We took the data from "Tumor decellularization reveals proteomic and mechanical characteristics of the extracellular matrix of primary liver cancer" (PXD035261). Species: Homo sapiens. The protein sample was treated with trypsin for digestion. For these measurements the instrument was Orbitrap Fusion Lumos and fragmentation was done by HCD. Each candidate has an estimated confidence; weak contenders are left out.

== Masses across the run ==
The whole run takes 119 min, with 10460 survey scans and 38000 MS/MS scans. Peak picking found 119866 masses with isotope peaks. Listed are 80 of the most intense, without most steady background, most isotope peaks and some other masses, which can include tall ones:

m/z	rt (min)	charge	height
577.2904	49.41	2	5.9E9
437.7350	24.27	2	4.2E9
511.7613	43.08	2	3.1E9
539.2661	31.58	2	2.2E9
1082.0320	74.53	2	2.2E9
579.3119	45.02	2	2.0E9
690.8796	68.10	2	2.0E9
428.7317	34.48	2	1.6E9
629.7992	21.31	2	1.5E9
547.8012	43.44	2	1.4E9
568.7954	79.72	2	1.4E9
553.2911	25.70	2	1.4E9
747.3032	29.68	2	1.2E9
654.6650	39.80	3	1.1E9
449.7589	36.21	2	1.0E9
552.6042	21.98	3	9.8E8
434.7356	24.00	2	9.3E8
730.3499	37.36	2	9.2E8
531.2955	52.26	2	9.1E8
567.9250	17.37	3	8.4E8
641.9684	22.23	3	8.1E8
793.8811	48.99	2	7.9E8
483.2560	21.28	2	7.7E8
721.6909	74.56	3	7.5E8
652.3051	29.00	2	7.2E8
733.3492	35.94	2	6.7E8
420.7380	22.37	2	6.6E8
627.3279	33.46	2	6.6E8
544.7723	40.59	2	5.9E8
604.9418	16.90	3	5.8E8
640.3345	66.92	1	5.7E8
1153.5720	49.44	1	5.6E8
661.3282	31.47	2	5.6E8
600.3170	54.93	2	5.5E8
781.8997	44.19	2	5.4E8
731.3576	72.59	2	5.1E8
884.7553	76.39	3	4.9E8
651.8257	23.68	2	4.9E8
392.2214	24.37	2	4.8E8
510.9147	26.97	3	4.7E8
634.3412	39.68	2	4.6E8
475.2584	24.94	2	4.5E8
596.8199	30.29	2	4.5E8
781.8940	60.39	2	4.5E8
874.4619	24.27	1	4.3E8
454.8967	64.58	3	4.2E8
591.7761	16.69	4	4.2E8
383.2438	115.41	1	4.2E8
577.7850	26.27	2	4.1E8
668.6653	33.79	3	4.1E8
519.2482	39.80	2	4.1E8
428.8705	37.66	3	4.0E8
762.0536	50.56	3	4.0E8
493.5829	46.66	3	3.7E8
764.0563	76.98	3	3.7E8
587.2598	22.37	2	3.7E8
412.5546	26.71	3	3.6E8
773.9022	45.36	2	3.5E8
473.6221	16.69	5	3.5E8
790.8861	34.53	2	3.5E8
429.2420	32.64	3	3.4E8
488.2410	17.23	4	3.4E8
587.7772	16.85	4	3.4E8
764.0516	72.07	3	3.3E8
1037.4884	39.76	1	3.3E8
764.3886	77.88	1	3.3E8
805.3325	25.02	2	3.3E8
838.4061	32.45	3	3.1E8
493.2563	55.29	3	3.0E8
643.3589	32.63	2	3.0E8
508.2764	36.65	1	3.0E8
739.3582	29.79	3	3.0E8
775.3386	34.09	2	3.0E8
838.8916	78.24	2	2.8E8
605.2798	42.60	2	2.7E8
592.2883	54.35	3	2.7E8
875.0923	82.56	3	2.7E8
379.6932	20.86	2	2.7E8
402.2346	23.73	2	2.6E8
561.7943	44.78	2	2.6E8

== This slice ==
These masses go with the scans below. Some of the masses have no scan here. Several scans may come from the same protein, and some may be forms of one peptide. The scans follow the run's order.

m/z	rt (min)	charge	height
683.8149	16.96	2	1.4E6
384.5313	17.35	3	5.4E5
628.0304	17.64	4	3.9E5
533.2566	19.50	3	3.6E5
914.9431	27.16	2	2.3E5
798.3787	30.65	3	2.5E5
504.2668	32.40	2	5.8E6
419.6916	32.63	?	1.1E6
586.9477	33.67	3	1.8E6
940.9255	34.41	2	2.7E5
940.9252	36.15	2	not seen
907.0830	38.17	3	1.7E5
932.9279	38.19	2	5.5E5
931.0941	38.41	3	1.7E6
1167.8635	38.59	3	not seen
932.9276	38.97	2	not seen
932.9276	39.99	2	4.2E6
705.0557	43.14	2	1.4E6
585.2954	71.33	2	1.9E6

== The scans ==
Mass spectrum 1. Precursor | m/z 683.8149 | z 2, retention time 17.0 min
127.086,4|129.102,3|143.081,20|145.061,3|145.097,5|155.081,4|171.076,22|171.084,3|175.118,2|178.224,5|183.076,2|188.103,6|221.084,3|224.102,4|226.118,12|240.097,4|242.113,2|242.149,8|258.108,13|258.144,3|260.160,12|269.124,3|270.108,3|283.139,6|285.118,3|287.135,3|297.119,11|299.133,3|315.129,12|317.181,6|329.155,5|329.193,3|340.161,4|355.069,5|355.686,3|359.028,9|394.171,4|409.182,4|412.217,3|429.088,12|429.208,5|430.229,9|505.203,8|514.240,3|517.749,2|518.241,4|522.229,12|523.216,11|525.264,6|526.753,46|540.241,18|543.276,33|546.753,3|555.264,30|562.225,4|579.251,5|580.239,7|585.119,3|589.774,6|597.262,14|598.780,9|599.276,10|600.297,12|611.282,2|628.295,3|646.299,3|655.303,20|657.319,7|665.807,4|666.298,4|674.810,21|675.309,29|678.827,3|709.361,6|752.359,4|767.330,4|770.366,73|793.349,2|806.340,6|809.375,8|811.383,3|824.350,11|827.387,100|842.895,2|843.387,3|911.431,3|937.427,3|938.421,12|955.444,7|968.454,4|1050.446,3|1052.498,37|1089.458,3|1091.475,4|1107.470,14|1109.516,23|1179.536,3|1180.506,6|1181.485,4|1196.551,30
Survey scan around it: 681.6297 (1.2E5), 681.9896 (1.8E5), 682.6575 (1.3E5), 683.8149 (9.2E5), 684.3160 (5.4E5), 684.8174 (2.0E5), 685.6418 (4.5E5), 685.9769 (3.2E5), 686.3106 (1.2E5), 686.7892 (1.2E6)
Ion assignments:
  260.160 y2
  317.181 y3
  430.229 y4
  543.276 y5
  600.297 y6
  657.319 y7
  770.366 y8
  827.387 y9
  955.444 y10
  1052.498 y11
  526.753 y11^2
  1109.516 y12
  555.264 y12^2
  1196.551 y13
  598.780 y13^2
  655.303 y14^2
  171.076 b2
  258.108 b3
  315.129 b4
  540.241 b6
  597.262 b7
  767.330 b9
  824.350 b10
  1050.446 b12
  1107.470 b13
  129.102 y1-H2O
  242.149 y2-H2O
  412.217 y4-H2O
  938.421 y10-NH3
  518.241 y11-NH3^2
  546.753 y12-NH3^2
  589.774 y13-H2O^2
  646.299 y14-H2O^2
  240.097 b3-H2O
  297.119 b4-H2O
  394.171 b5-H2O
  522.229 b6-H2O
  523.216 b6-NH3
  579.251 b7-H2O
  580.239 b7-NH3
  806.340 b10-H2O
  1089.458 b13-H2O
  143.081 a2
  287.135 a4
  674.810 p-H2O^2
  127.086 int. GP-CO
  145.061 int. SG
  155.081 int. GP
  224.102 int. SGP-H2O
  226.118 int. PQ
  242.113 int. SGP
  283.139 int. GPQ
  285.118 int. GP[Oxidation]GG
  299.133 int. QGP[Oxidation]
  340.161 int. GPQG
  599.276 y13^2 isotope
  675.309 p-H2O^2 isotope
Match: GP[Oxidation]SGPQGP[Oxidation]GGP[Oxidation]P[Oxidation]GP[Oxidation]K
Probability: 0.75
Next best: none found

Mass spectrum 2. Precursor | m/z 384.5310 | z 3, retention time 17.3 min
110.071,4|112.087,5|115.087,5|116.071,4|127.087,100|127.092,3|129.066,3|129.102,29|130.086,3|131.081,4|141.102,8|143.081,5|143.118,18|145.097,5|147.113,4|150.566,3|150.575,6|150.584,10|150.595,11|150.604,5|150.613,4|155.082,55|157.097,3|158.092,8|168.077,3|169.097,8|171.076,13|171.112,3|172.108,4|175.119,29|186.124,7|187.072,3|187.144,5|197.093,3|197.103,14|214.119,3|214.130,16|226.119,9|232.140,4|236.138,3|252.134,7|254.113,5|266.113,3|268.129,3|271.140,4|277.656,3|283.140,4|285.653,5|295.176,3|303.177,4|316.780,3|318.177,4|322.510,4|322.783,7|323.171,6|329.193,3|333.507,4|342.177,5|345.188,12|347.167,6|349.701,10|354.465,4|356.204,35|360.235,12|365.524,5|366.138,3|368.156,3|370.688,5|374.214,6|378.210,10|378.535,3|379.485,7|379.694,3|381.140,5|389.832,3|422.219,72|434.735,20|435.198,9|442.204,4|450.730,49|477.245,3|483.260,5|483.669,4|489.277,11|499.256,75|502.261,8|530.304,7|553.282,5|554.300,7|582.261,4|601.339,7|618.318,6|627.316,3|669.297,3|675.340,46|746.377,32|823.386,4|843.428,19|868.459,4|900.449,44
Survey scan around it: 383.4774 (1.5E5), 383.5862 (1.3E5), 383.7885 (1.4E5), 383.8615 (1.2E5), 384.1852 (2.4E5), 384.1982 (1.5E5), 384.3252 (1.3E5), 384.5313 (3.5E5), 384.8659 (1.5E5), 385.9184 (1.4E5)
Ion assignments:
  175.119 y1
  360.235 y3
  489.277 y4
  618.318 y5
  675.340 y6
  746.377 y7
  843.428 y8
  422.219 y8^2
  900.449 y9
  450.730 y9^2
  499.256 y10^2
  365.524 y11^3
  155.082 b2
  252.134 b3
  477.245 b6
  158.092 y1-NH3
  172.108 y3-NH3^2
  236.138 y4-H2O^2
  127.087 a2
  129.066 int. AG
  141.102 int. PA-CO
  169.097 int. PA
  186.124 int. GK
  187.072 int. GE
  226.119 int. GPA
  283.140 int. GPAG
  323.171 int. PGPA
  112.087 imm R-NH3
Match: GPPGPAGEEGKR
Probability: 0.99
Next best: none found

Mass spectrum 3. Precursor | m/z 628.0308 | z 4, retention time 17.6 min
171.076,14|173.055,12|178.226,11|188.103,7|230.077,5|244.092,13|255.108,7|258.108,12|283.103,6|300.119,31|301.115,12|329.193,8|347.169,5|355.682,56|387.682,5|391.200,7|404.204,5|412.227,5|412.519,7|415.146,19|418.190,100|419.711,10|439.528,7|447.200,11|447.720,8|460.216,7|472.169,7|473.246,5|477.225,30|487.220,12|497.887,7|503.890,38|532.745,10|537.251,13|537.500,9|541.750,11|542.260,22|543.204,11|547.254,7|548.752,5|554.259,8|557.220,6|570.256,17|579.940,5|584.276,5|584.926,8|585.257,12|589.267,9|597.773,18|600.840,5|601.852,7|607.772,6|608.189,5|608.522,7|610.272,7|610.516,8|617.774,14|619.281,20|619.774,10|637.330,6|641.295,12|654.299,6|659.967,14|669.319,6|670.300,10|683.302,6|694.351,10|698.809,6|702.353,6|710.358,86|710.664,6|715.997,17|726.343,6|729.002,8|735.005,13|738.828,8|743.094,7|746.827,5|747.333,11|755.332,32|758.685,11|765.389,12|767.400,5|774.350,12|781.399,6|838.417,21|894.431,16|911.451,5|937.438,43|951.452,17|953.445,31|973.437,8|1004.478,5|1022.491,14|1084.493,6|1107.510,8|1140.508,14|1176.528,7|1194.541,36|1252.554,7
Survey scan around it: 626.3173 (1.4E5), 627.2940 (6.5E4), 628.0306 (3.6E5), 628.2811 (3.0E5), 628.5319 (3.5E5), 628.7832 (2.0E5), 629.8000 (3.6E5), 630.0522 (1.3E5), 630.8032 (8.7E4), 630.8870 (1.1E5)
Ion assignments:
  329.193 y3
  774.350 y7
  387.682 y7^2
  173.055 b2
  244.092 b3
  301.115 b4
  937.438 b11
  1107.510 b13
  554.259 b13^2
  1194.541 b14
  597.773 b14^2
  654.299 b15^2
  747.333 b17^2
  412.227 y4-CH4SO
  710.358 y7-CH4SO
  355.682 y7-CH4SO^2
  781.399 y8-CH4SO
  838.417 y9-CH4SO
  283.103 b4-H2O
  460.216 b11-H2O^2
  1176.528 b14-H2O
  589.267 b14-NH3^2
Match: GDAGPAGPKGEP[Oxidation]GSP[Oxidation]GENGAP[Oxidation]GQM[Oxidation]GPR
Probability: 0.35
Next best: none found

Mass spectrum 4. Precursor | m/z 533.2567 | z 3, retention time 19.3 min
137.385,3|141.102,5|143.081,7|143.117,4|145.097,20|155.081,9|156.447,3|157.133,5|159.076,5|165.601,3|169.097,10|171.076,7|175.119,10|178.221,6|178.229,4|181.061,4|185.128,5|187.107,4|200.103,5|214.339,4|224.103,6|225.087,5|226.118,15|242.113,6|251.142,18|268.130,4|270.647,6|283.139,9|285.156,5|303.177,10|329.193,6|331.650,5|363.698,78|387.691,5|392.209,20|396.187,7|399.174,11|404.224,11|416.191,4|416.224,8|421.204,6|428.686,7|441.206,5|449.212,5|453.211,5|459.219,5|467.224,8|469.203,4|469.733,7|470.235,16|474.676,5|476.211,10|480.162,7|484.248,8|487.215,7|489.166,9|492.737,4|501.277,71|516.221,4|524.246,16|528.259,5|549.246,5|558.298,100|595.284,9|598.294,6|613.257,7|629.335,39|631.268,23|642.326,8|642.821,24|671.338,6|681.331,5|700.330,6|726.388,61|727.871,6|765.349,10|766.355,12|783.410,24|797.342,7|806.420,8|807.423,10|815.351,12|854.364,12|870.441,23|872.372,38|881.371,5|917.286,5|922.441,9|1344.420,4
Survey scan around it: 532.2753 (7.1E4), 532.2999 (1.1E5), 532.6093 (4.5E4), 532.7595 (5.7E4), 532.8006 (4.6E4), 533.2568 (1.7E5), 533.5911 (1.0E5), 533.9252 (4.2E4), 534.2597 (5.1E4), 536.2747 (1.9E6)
Ion assignments:
  175.119 y1
  303.177 y3
  404.224 y4
  501.277 y5
  251.142 y5^2
  558.298 y6
  629.335 y7
  726.388 y8
  363.698 y8^2
  783.410 y9
  392.209 y9^2
  870.441 y10
  484.248 y11^2
  487.215 b5
  631.268 b7
  815.351 b9
  872.372 b10
  549.246 b13^2
  270.647 y6-H2O^2
  283.139 b3-H2O
  171.076 b4-NH3^2
  469.203 b5-H2O
  613.257 b7-H2O
  797.342 b9-H2O
  399.174 b9-H2O^2
  854.364 b10-H2O
  476.211 b11-H2O^2
  459.219 a5
  141.102 int. PA-CO
  155.081 int. GP
  159.076 int. TG
  169.097 int. PA
  224.103 int. SGP-H2O
  226.118 int. GPA
  242.113 int. SGP
  467.224 int. PSGPAG
Match: GDKGESGPSGPAGPTGAR
Probability: 0.99
Next best: none found

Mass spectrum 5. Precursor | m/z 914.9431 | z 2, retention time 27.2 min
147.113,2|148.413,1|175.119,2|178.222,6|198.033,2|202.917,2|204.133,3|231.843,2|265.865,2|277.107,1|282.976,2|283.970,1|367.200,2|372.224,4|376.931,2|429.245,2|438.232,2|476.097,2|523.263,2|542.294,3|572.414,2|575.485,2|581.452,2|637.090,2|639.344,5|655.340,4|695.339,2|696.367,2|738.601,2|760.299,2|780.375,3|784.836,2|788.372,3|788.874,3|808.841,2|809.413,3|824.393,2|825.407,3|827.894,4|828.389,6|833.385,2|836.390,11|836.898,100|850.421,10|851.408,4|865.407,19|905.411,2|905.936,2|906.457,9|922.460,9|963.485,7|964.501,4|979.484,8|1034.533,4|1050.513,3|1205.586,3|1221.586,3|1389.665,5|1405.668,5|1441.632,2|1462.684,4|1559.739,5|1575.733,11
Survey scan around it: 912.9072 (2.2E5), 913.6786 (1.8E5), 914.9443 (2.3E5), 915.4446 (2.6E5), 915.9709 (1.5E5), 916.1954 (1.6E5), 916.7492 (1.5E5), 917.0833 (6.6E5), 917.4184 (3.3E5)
Ion assignments:
  147.113 y1
  204.133 y2
  372.224 y4
  429.245 y5
  542.294 y6
  639.344 y7
  696.367 y8
  809.413 y9
  922.460 y10
  979.484 y11
  1050.513 y12
  1221.586 y14
  1405.668 y16
  1462.684 y17
  1575.733 y18
  788.372 y18^2
  836.898 y19^2
  865.407 y20^2
  367.200 b4
  827.894 y19-H2O^2
  828.389 y19-NH3^2
  833.385 b10-NH3
  905.936 p-H2O^2
  788.874 y18^2 isotope
Match: VGPP[Oxidation]GPSGNAGP[Oxidation]P[Oxidation]GPP[Oxidation]GPAGK
Probability: 0.45
Next best: VGPP[Oxidation]GP[Oxidation]SGNAGPP[Oxidation]GPP[Oxidation]GPAGK (0.15)

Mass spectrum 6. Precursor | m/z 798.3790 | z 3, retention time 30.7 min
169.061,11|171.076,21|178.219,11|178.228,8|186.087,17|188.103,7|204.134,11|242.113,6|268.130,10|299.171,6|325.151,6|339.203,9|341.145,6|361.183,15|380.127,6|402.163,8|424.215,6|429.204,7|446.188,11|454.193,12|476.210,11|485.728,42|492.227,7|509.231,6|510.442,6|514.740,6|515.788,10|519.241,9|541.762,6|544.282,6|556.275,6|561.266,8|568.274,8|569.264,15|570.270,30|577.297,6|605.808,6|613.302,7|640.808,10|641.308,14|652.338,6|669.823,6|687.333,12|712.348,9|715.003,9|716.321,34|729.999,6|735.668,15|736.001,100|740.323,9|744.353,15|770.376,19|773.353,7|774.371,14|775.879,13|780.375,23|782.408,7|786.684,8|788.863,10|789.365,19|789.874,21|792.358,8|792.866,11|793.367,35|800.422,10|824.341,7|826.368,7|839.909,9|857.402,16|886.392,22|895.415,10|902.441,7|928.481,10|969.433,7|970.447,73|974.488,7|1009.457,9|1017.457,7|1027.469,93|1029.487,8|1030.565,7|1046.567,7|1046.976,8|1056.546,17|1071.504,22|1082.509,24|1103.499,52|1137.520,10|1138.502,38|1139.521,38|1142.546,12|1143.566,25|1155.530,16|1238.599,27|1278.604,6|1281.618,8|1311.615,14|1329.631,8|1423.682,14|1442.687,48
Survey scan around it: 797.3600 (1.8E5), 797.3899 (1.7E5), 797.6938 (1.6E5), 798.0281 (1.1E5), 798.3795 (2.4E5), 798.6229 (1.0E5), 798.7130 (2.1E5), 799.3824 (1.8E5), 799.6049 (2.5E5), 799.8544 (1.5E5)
Ion assignments:
  204.134 y2
  519.241 y5
  687.333 y7
  744.353 y8
  857.402 y9
  429.204 y9^2
  970.447 y10
  485.728 y10^2
  1027.469 y11
  1155.530 y12
  1311.615 y14
  402.163 b5
  716.321 b8
  886.392 b10
  492.227 b11^2
  1082.509 b12
  541.762 b12^2
  570.270 b13^2
  1238.599 b14
  1423.682 b16
  712.348 b16^2
  1009.457 y11-H2O
  1137.520 y12-H2O
  1138.502 y12-NH3
  774.371 y17-NH3^2
  895.415 y19-NH3^2
  569.264 b7-H2O
  561.266 b13-H2O^2
  171.076 int. P[Oxidation]G
  186.087 int. QG
  268.130 int. P[Oxidation]GP
  341.145 int. GP[Oxidation]P[Oxidation]G
Match: GDTGAKGEP[Oxidation]GPVGVQGP[Oxidation]P[Oxidation]GPAGEEGK
Probability: 0.75
Next best: none found

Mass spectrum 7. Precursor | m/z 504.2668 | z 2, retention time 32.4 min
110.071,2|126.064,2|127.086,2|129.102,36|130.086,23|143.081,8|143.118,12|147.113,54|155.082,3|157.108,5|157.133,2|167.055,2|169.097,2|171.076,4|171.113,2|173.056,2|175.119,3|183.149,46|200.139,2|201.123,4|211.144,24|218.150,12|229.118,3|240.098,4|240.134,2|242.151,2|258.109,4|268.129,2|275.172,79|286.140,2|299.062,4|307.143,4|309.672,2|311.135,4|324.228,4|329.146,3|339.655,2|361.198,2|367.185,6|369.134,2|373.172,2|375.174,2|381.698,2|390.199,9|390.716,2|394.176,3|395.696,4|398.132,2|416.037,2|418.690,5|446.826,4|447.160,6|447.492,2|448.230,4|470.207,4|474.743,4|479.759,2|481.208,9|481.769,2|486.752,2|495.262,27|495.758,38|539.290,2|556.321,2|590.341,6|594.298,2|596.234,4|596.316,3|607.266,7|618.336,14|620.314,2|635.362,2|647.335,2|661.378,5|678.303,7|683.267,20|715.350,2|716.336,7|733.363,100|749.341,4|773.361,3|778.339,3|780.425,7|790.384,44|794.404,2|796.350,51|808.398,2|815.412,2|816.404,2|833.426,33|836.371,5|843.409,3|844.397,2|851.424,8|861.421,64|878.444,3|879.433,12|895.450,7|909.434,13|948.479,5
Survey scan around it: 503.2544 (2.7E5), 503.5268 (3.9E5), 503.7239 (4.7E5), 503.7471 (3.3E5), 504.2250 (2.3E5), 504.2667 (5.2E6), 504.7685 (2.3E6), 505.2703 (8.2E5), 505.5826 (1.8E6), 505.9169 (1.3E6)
Ion assignments:
  147.113 y1
  218.150 y2
  275.172 y3
  390.199 y4
  647.335 y7
  794.404 y8
  851.424 y9
  361.198 b3
  448.230 b4
  618.336 b6
  309.672 b6^2
  733.363 b7
  367.185 b7^2
  790.384 b8
  395.696 b8^2
  861.421 b9
  129.102 y1-H2O
  130.086 y1-NH3
  200.139 y2-H2O
  201.123 y2-NH3
  373.172 y4-NH3
  715.350 b7-H2O
  716.336 b7-NH3
  773.361 b8-NH3
  843.409 b9-H2O
  844.397 b9-NH3
  590.341 a6
  833.426 a9
  495.262 p-H2O^2
  495.758 p-NH3^2
  143.118 int. GL-CO
  171.113 int. GL
  173.056 int. DG
  229.118 int. LD
  286.140 int. GLD
Match: RGFSGLDGAK
Probability: 0.99
Next best: none found

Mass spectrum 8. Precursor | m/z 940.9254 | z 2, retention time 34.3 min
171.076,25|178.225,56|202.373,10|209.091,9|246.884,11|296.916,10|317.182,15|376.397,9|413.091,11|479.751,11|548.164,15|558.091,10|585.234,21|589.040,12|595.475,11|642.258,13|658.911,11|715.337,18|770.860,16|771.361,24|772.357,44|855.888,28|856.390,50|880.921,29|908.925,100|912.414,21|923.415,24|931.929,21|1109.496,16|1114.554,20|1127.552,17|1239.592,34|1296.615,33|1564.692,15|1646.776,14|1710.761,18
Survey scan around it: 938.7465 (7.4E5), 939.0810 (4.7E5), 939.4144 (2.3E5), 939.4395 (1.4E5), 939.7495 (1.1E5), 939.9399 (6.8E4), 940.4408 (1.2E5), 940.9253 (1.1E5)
Ion assignments:
  715.337 y7
  772.357 y8
  1239.592 y13
  1296.615 y14
  770.860 y16^2
  1710.761 y18
  855.888 y18^2
  912.414 y19^2
  171.076 b2
  585.234 b6
  642.258 b7
  1109.496 b12
  1646.776 y18-CH4SO
  908.925 p-CH4SO^2
  931.929 p-H2O^2
  771.361 y16^2 isotope
  856.390 y18^2 isotope
Match: GP[Oxidation]P[Oxidation]GPM[Oxidation]GP[Oxidation]P[Oxidation]GLAGPP[Oxidation]GESGR
Probability: 0.25
Next best: GP[Oxidation]P[Oxidation]GP[Oxidation]MGP[Oxidation]P[Oxidation]GLAGPP[Oxidation]GESGR (0.10)

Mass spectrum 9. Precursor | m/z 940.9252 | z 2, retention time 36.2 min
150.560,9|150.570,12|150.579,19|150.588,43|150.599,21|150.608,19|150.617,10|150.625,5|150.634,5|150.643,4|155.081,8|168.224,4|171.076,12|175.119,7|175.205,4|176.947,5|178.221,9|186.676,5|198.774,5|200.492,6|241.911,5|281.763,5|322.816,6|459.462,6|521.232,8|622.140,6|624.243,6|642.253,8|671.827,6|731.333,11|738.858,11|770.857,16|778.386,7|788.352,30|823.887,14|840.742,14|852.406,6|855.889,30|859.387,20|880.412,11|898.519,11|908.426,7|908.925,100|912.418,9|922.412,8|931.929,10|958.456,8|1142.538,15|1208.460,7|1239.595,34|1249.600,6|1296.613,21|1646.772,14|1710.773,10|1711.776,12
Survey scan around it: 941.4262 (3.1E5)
Ion assignments:
  175.119 y1
  731.333 y7
  788.352 y8
  859.387 y9
  1142.538 y12
  1239.595 y13
  1296.613 y14
  770.857 y16^2
  1710.773 y18
  855.889 y18^2
  912.418 y19^2
  171.076 b2
  642.253 b7
  738.858 y16-CH4SO^2
  1646.772 y18-CH4SO
  823.887 y18-CH4SO^2
  880.412 y19-CH4SO^2
  521.232 b6-CH4SO
  624.243 b7-H2O
  958.456 b11-CH4SO
  908.925 p-CH4SO^2
  1711.776 y18 isotope
Match: GP[Oxidation]P[Oxidation]GPM[Oxidation]GPP[Oxidation]GLAGP[Oxidation]P[Oxidation]GESGR
Probability: 0.50
Next best: GP[Oxidation]P[Oxidation]GP[Oxidation]MGPP[Oxidation]GLAGP[Oxidation]P[Oxidation]GESGR (0.25)

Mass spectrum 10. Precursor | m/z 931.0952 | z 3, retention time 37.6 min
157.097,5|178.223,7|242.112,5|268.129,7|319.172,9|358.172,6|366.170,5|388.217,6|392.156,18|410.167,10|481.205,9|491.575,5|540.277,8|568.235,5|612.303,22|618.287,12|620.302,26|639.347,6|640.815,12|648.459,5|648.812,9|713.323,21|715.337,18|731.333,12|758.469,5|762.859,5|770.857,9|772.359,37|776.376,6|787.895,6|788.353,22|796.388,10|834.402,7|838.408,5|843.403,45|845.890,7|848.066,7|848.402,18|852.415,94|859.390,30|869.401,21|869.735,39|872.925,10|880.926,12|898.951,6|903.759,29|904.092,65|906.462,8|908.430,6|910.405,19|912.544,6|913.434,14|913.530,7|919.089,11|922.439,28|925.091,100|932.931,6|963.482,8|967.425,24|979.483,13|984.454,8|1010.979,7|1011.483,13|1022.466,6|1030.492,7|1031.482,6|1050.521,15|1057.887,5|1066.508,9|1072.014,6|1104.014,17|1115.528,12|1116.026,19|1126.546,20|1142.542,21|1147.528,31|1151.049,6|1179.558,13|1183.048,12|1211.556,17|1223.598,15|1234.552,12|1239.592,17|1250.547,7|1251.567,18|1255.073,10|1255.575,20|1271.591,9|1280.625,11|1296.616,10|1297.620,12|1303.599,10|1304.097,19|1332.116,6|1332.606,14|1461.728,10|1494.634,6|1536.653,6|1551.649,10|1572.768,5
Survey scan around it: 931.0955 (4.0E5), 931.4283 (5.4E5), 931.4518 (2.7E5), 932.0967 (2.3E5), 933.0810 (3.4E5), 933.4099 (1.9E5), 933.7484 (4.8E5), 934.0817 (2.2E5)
Ion assignments:
  319.172 y3
  618.287 y6
  715.337 y7
  358.172 y7^2
  772.359 y8
  843.403 y9
  1126.546 y12
  1223.598 y13
  612.303 y13^2
  1280.625 y14
  640.815 y14^2
  770.857 y16^2
  932.931 y20^2
  1010.979 y21^2
  1104.014 y23^2
  1147.528 y24^2
  1183.048 y25^2
  1211.556 y26^2
  1255.073 y27^2
  1303.599 y28^2
  869.401 y28^3
  1332.116 y29^2
  984.454 b11
  1251.567 b14
  1066.508 y22-H2O^2
  1072.014 y23-CH4SO^2
  1115.528 y24-CH4SO^2
  1151.049 y25-CH4SO^2
  1179.558 y26-CH4SO^2
  1271.591 y28-CH4SO^2
  410.167 b5-NH3
  481.205 b6-NH3
  568.235 b7-NH3
  910.405 b10-NH3
  967.425 b11-NH3
  1234.552 b14-NH3
  1494.634 b16-NH3
  1551.649 b17-NH3
  925.091 p-H2O^3
  242.112 int. GPS
  268.129 int. GPP[Oxidation]
  869.735 y28^3 isotope
  1011.483 y21^2 isotope
  1116.026 y24-CH4SO^2 isotope
  1255.575 y27^2 isotope
  1304.097 y28^2 isotope
  1332.606 y29^2 isotope
Match: QGPSGASGERGPP[Oxidation]GP[Oxidation]M[Oxidation]GPP[Oxidation]GLAGPP[Oxidation]GESGR
Probability: 0.35
Next best: QGPSGASGERGP[Oxidation]P[Oxidation]GP[Oxidation]MGPP[Oxidation]GLAGPP[Oxidation]GESGR (0.05); QGPSGASGERGPP[Oxidation]GPM[Oxidation]GP[Oxidation]P[Oxidation]GLAGPP[Oxidation]GESGR (0.05); QGPSGASGERGP[Oxidation]P[Oxidation]GPM[Oxidation]GPP[Oxidation]GLAGPP[Oxidation]GESGR (0.05)

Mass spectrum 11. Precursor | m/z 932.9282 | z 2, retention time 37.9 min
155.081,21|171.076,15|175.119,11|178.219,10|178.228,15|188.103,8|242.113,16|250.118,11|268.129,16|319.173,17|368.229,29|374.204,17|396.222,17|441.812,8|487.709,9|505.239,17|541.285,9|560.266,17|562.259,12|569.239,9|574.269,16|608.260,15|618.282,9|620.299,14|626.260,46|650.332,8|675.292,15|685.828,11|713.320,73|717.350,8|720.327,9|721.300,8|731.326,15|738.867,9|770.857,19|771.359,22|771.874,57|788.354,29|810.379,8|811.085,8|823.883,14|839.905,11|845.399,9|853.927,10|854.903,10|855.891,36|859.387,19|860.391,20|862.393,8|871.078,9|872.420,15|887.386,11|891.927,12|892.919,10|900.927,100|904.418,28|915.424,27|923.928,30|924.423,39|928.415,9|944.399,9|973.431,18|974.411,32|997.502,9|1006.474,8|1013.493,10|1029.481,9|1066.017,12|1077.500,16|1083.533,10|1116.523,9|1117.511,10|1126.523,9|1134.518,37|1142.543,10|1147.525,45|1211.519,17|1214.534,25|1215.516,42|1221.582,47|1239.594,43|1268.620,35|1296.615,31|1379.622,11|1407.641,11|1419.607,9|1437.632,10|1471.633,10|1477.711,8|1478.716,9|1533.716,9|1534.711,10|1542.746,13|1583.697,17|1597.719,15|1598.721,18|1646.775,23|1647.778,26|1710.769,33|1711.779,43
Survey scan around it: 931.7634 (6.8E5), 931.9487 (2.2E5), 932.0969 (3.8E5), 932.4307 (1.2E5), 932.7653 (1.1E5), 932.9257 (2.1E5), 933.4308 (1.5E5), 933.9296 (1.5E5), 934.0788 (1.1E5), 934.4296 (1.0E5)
Ion assignments:
  175.119 y1
  319.173 y3
  505.239 y5
  618.282 y6
  731.326 y7
  788.354 y8
  859.387 y9
  1029.481 y11
  1142.543 y12
  1239.594 y13
  620.299 y13^2
  1296.615 y14
  770.857 y16^2
  1597.719 y17
  1710.769 y18
  855.891 y18^2
  904.418 y19^2
  155.081 b2
  268.129 b3
  569.239 b6
  626.260 b7
  1006.474 b11
  1077.500 b12
  1134.518 b13
  713.320 y7-H2O
  1221.582 y13-H2O
  1646.775 y18-CH4SO
  872.420 y19-CH4SO^2
  250.118 b3-H2O
  562.259 b7-CH4SO
  1116.523 b13-H2O
  900.927 p-CH4SO^2
  923.928 p-H2O^2
  924.423 p-NH3^2
  242.113 int. AGP[Oxidation]
  771.359 y16^2 isotope
  860.391 y9 isotope
  1598.721 y17 isotope
  1647.778 y18-CH4SO isotope
  1711.779 y18 isotope
Match: GPP[Oxidation]GPM[Oxidation]GPP[Oxidation]GLAGP[Oxidation]P[Oxidation]GESGR
Probability: 0.70
Next best: GPP[Oxidation]GP[Oxidation]MGPP[Oxidation]GLAGP[Oxidation]P[Oxidation]GESGR (0.20)

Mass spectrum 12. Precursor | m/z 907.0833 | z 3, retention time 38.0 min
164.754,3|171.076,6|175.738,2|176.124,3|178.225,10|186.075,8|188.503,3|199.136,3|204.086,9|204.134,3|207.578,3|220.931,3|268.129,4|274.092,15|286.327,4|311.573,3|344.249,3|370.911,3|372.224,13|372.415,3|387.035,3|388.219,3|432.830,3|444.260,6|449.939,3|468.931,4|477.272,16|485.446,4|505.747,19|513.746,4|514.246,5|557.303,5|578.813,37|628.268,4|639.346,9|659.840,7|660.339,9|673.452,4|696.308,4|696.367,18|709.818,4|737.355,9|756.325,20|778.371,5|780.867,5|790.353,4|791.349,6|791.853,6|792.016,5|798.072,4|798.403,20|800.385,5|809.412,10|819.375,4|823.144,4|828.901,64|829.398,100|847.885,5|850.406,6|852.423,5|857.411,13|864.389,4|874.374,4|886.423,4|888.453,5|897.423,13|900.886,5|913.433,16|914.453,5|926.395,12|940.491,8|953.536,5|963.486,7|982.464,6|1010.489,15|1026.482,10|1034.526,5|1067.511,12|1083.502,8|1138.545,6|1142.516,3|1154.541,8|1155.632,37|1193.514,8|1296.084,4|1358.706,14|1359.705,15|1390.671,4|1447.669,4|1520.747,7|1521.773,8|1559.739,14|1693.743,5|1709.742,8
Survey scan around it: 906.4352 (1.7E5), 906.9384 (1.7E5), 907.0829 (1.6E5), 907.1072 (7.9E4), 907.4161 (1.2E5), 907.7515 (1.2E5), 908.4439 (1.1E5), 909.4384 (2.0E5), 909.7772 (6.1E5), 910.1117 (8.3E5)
Ion assignments:
  372.224 y4
  557.303 y6
  800.385 y9
  913.433 y10
  1010.489 y11
  505.747 y11^2
  1067.511 y12
  1138.545 y13
  897.423 y20^2
  982.464 y22^2
  1296.084 y28^2
  864.389 y28^3
  756.325 b8
  926.395 b10
  1193.514 b13
  791.349 b17^2
  1709.742 b19
  791.853 b17^2 isotope
Match: GAP[Oxidation]GDRGEP[Oxidation]GPP[Oxidation]GP[Oxidation]AGFAGPP[Oxidation]GADGQPGAK
Probability: 0.35
Next best: none found

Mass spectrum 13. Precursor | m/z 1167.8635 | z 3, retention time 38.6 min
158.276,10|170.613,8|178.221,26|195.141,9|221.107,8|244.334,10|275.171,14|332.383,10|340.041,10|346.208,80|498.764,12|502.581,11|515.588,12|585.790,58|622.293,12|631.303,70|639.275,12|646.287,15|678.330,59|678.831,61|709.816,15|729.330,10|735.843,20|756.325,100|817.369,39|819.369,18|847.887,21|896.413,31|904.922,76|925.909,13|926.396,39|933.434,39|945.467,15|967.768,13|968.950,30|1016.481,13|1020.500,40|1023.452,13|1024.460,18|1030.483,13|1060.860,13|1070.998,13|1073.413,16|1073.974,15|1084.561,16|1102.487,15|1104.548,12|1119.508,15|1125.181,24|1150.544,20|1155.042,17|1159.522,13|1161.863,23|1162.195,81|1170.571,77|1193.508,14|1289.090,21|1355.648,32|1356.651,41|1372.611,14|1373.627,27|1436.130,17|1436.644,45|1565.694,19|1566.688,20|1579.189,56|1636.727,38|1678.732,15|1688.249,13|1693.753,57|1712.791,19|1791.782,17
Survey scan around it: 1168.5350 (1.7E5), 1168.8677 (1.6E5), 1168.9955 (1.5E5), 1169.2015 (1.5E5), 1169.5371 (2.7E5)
Ion assignments:
  275.171 y3
  346.208 y4
  631.303 y7
  817.369 y9
  945.467 y10
  1170.571 y13
  585.790 y13^2
  1355.648 y15
  678.330 y15^2
  735.843 y16^2
  904.922 y20^2
  933.434 y21^2
  968.950 y22^2
  1070.998 y24^2
  1155.042 y26^2
  1373.627 y31^2
  1125.181 y37^3
  756.325 b8
  926.396 b10
  1023.452 b11
  1193.508 b13
  709.816 b16^2
  1565.694 b17
  1636.727 b18
  1693.753 b19
  1073.974 b24^2
  1102.487 b25^2
  847.887 y19-NH3^2
  896.413 y20-NH3^2
  1161.863 p-H2O^3
  1162.195 p-NH3^3
  678.831 y15^2 isotope
  1356.651 y15 isotope
  1566.688 b17 isotope
Match: GAP[Oxidation]GDRGEP[Oxidation]GPP[Oxidation]GPAGFAGPP[Oxidation]GADGQPGAKGEP[Oxidation]GDAGAK
Probability: 0.70
Next best: none found

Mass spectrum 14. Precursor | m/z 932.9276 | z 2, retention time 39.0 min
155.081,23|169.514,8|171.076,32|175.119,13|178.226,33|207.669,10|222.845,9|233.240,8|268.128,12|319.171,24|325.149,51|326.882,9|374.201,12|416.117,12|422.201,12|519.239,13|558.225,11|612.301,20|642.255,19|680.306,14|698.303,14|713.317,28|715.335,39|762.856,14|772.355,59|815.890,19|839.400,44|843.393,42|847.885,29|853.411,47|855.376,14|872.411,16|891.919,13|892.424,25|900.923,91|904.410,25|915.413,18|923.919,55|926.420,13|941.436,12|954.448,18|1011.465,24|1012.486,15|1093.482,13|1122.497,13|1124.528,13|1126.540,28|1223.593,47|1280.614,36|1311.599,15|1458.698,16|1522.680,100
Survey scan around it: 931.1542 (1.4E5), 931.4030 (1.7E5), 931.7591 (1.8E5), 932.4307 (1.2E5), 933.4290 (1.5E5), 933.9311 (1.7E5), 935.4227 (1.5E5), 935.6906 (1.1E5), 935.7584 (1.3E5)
Ion assignments:
  175.119 y1
  319.171 y3
  715.335 y7
  772.355 y8
  843.393 y9
  1126.540 y12
  1223.593 y13
  612.301 y13^2
  1280.614 y14
  762.856 y16^2
  847.885 y18^2
  904.410 y19^2
  171.076 b2
  642.255 b7
  1093.482 b12
  698.303 y7-NH3
  815.890 y18-CH4SO^2
  872.411 y19-CH4SO^2
  900.923 p-CH4SO^2
  923.919 p-H2O^2
  268.128 int. P[Oxidation]GP
  325.149 int. GPP[Oxidation]G
Match: GP[Oxidation]P[Oxidation]GPM[Oxidation]GPP[Oxidation]GLAGPP[Oxidation]GESGR
Probability: 0.30
Next best: GPP[Oxidation]GP[Oxidation]M[Oxidation]GPP[Oxidation]GLAGPP[Oxidation]GESGR (0.15); GP[Oxidation]P[Oxidation]GP[Oxidation]MGPP[Oxidation]GLAGPP[Oxidation]GESGR (0.15); GP[Oxidation]PGP[Oxidation]M[Oxidation]GPP[Oxidation]GLAGPP[Oxidation]GESGR (0.10)

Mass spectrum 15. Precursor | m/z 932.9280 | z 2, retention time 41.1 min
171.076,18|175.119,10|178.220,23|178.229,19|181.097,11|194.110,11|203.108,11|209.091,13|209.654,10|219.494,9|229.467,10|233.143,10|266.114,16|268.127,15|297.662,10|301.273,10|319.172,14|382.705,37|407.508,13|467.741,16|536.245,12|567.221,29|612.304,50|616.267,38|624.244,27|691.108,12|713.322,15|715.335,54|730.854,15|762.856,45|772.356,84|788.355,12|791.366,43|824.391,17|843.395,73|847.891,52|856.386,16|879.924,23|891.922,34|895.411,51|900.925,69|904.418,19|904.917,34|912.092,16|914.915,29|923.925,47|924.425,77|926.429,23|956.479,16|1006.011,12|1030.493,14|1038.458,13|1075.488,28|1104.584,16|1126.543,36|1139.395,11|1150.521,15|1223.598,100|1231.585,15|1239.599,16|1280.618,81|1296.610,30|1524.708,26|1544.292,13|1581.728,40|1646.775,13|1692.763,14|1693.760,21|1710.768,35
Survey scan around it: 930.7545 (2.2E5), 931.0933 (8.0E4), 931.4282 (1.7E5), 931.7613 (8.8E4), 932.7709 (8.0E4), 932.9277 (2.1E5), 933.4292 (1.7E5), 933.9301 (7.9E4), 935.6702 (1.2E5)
Ion assignments:
  175.119 y1
  319.172 y3
  715.335 y7
  772.356 y8
  843.395 y9
  956.479 y10
  1126.543 y12
  1223.598 y13
  612.304 y13^2
  1280.618 y14
  1524.708 y16
  762.856 y16^2
  1581.728 y17
  791.366 y17^2
  847.891 y18^2
  904.418 y19^2
  171.076 b2
  1150.521 b13
  895.411 y19-H2O^2
  266.114 b3-H2O
  567.221 b6-H2O
  624.244 b7-H2O
  1075.488 b12-H2O
  923.925 p-H2O^2
  268.127 int. GPP[Oxidation]
  904.917 y19^2 isotope
  924.425 p-H2O^2 isotope
Match: GP[Oxidation]P[Oxidation]GP[Oxidation]MGPP[Oxidation]GLAGPP[Oxidation]GESGR
Probability: 0.40
Next best: GP[Oxidation]P[Oxidation]GPM[Oxidation]GPP[Oxidation]GLAGPP[Oxidation]GESGR (0.30)

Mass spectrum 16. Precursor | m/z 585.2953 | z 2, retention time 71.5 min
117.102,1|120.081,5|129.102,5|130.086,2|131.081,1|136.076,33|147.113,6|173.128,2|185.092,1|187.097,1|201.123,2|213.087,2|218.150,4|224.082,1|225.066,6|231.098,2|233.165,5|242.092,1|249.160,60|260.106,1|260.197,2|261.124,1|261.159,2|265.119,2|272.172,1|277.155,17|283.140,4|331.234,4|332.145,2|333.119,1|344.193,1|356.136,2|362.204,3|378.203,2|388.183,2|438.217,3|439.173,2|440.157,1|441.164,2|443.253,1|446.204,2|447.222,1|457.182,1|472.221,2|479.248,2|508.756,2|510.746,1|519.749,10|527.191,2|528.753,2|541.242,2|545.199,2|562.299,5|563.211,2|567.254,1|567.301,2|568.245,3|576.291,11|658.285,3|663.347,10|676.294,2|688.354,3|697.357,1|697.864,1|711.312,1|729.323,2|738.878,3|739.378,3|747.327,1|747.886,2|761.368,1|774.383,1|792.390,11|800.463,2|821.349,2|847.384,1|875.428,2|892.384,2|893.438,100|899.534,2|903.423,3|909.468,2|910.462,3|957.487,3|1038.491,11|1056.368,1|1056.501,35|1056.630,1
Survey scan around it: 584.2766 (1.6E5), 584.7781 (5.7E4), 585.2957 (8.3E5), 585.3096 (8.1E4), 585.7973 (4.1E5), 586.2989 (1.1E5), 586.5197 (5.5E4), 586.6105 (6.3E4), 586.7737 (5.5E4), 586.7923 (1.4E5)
Ion assignments: none made
Match: none found

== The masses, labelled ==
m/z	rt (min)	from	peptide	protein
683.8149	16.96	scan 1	GP[Oxidation]SGPQGP[Oxidation]GGP[Oxidation]P[Oxidation]GP[Oxidation]K (uncertain)	COL1A1, if the peptide is right
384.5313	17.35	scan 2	GPPGPAGEEGKR	COL1A1
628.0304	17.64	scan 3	GDAGPAGPKGEP[Oxidation]GSP[Oxidation]GENGAP[Oxidation]GQM[Oxidation]GPR (only a guess)	COL1A1, if the peptide is right
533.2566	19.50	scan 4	GDKGESGPSGPAGPTGAR	COL1A1
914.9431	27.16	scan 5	VGPP[Oxidation]GPSGNAGP[Oxidation]P[Oxidation]GPP[Oxidation]GPAGK (only a guess)	COL1A1, if the peptide is right
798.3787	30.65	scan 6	GDTGAKGEP[Oxidation]GPVGVQGP[Oxidation]P[Oxidation]GPAGEEGK (uncertain)	COL1A1, if the peptide is right
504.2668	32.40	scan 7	RGFSGLDGAK	COL1A1
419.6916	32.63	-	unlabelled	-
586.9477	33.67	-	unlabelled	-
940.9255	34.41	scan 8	GP[Oxidation]P[Oxidation]GPM[Oxidation]GP[Oxidation]P[Oxidation]GLAGPP[Oxidation]GESGR (only a guess)	COL1A1, if the peptide is right
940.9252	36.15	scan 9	GP[Oxidation]P[Oxidation]GPM[Oxidation]GPP[Oxidation]GLAGP[Oxidation]P[Oxidation]GESGR (uncertain)	COL1A1, if the peptide is right
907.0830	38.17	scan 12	GAP[Oxidation]GDRGEP[Oxidation]GPP[Oxidation]GP[Oxidation]AGFAGPP[Oxidation]GADGQPGAK (only a guess)	COL1A1, if the peptide is right
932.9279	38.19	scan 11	GPP[Oxidation]GPM[Oxidation]GPP[Oxidation]GLAGP[Oxidation]P[Oxidation]GESGR (site uncertain)	COL1A1
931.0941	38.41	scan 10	QGPSGASGERGPP[Oxidation]GP[Oxidation]M[Oxidation]GPP[Oxidation]GLAGPP[Oxidation]GESGR (only a guess)	COL1A1, if the peptide is right
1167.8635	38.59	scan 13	GAP[Oxidation]GDRGEP[Oxidation]GPP[Oxidation]GPAGFAGPP[Oxidation]GADGQPGAKGEP[Oxidation]GDAGAK (uncertain)	COL1A1, if the peptide is right
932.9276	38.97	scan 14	GP[Oxidation]P[Oxidation]GPM[Oxidation]GPP[Oxidation]GLAGPP[Oxidation]GESGR (only a guess)	COL1A1, if the peptide is right
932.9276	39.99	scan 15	GP[Oxidation]P[Oxidation]GP[Oxidation]MGPP[Oxidation]GLAGPP[Oxidation]GESGR (only a guess)	COL1A1, if the peptide is right
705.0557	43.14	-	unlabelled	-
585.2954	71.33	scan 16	unlabelled	-

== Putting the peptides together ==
- Scans 2, 4, 7 and 11: 4 peptides of Collagen alpha-1(I) chain (COL1A1, P02452). These scans cover residues 268-277, 458-469, 779-796 and 995-1014 of its 1464 residues. Scans 1, 3, 5, 6, 8, 9, 10, 12, 13, 14 and 15 may belong here too.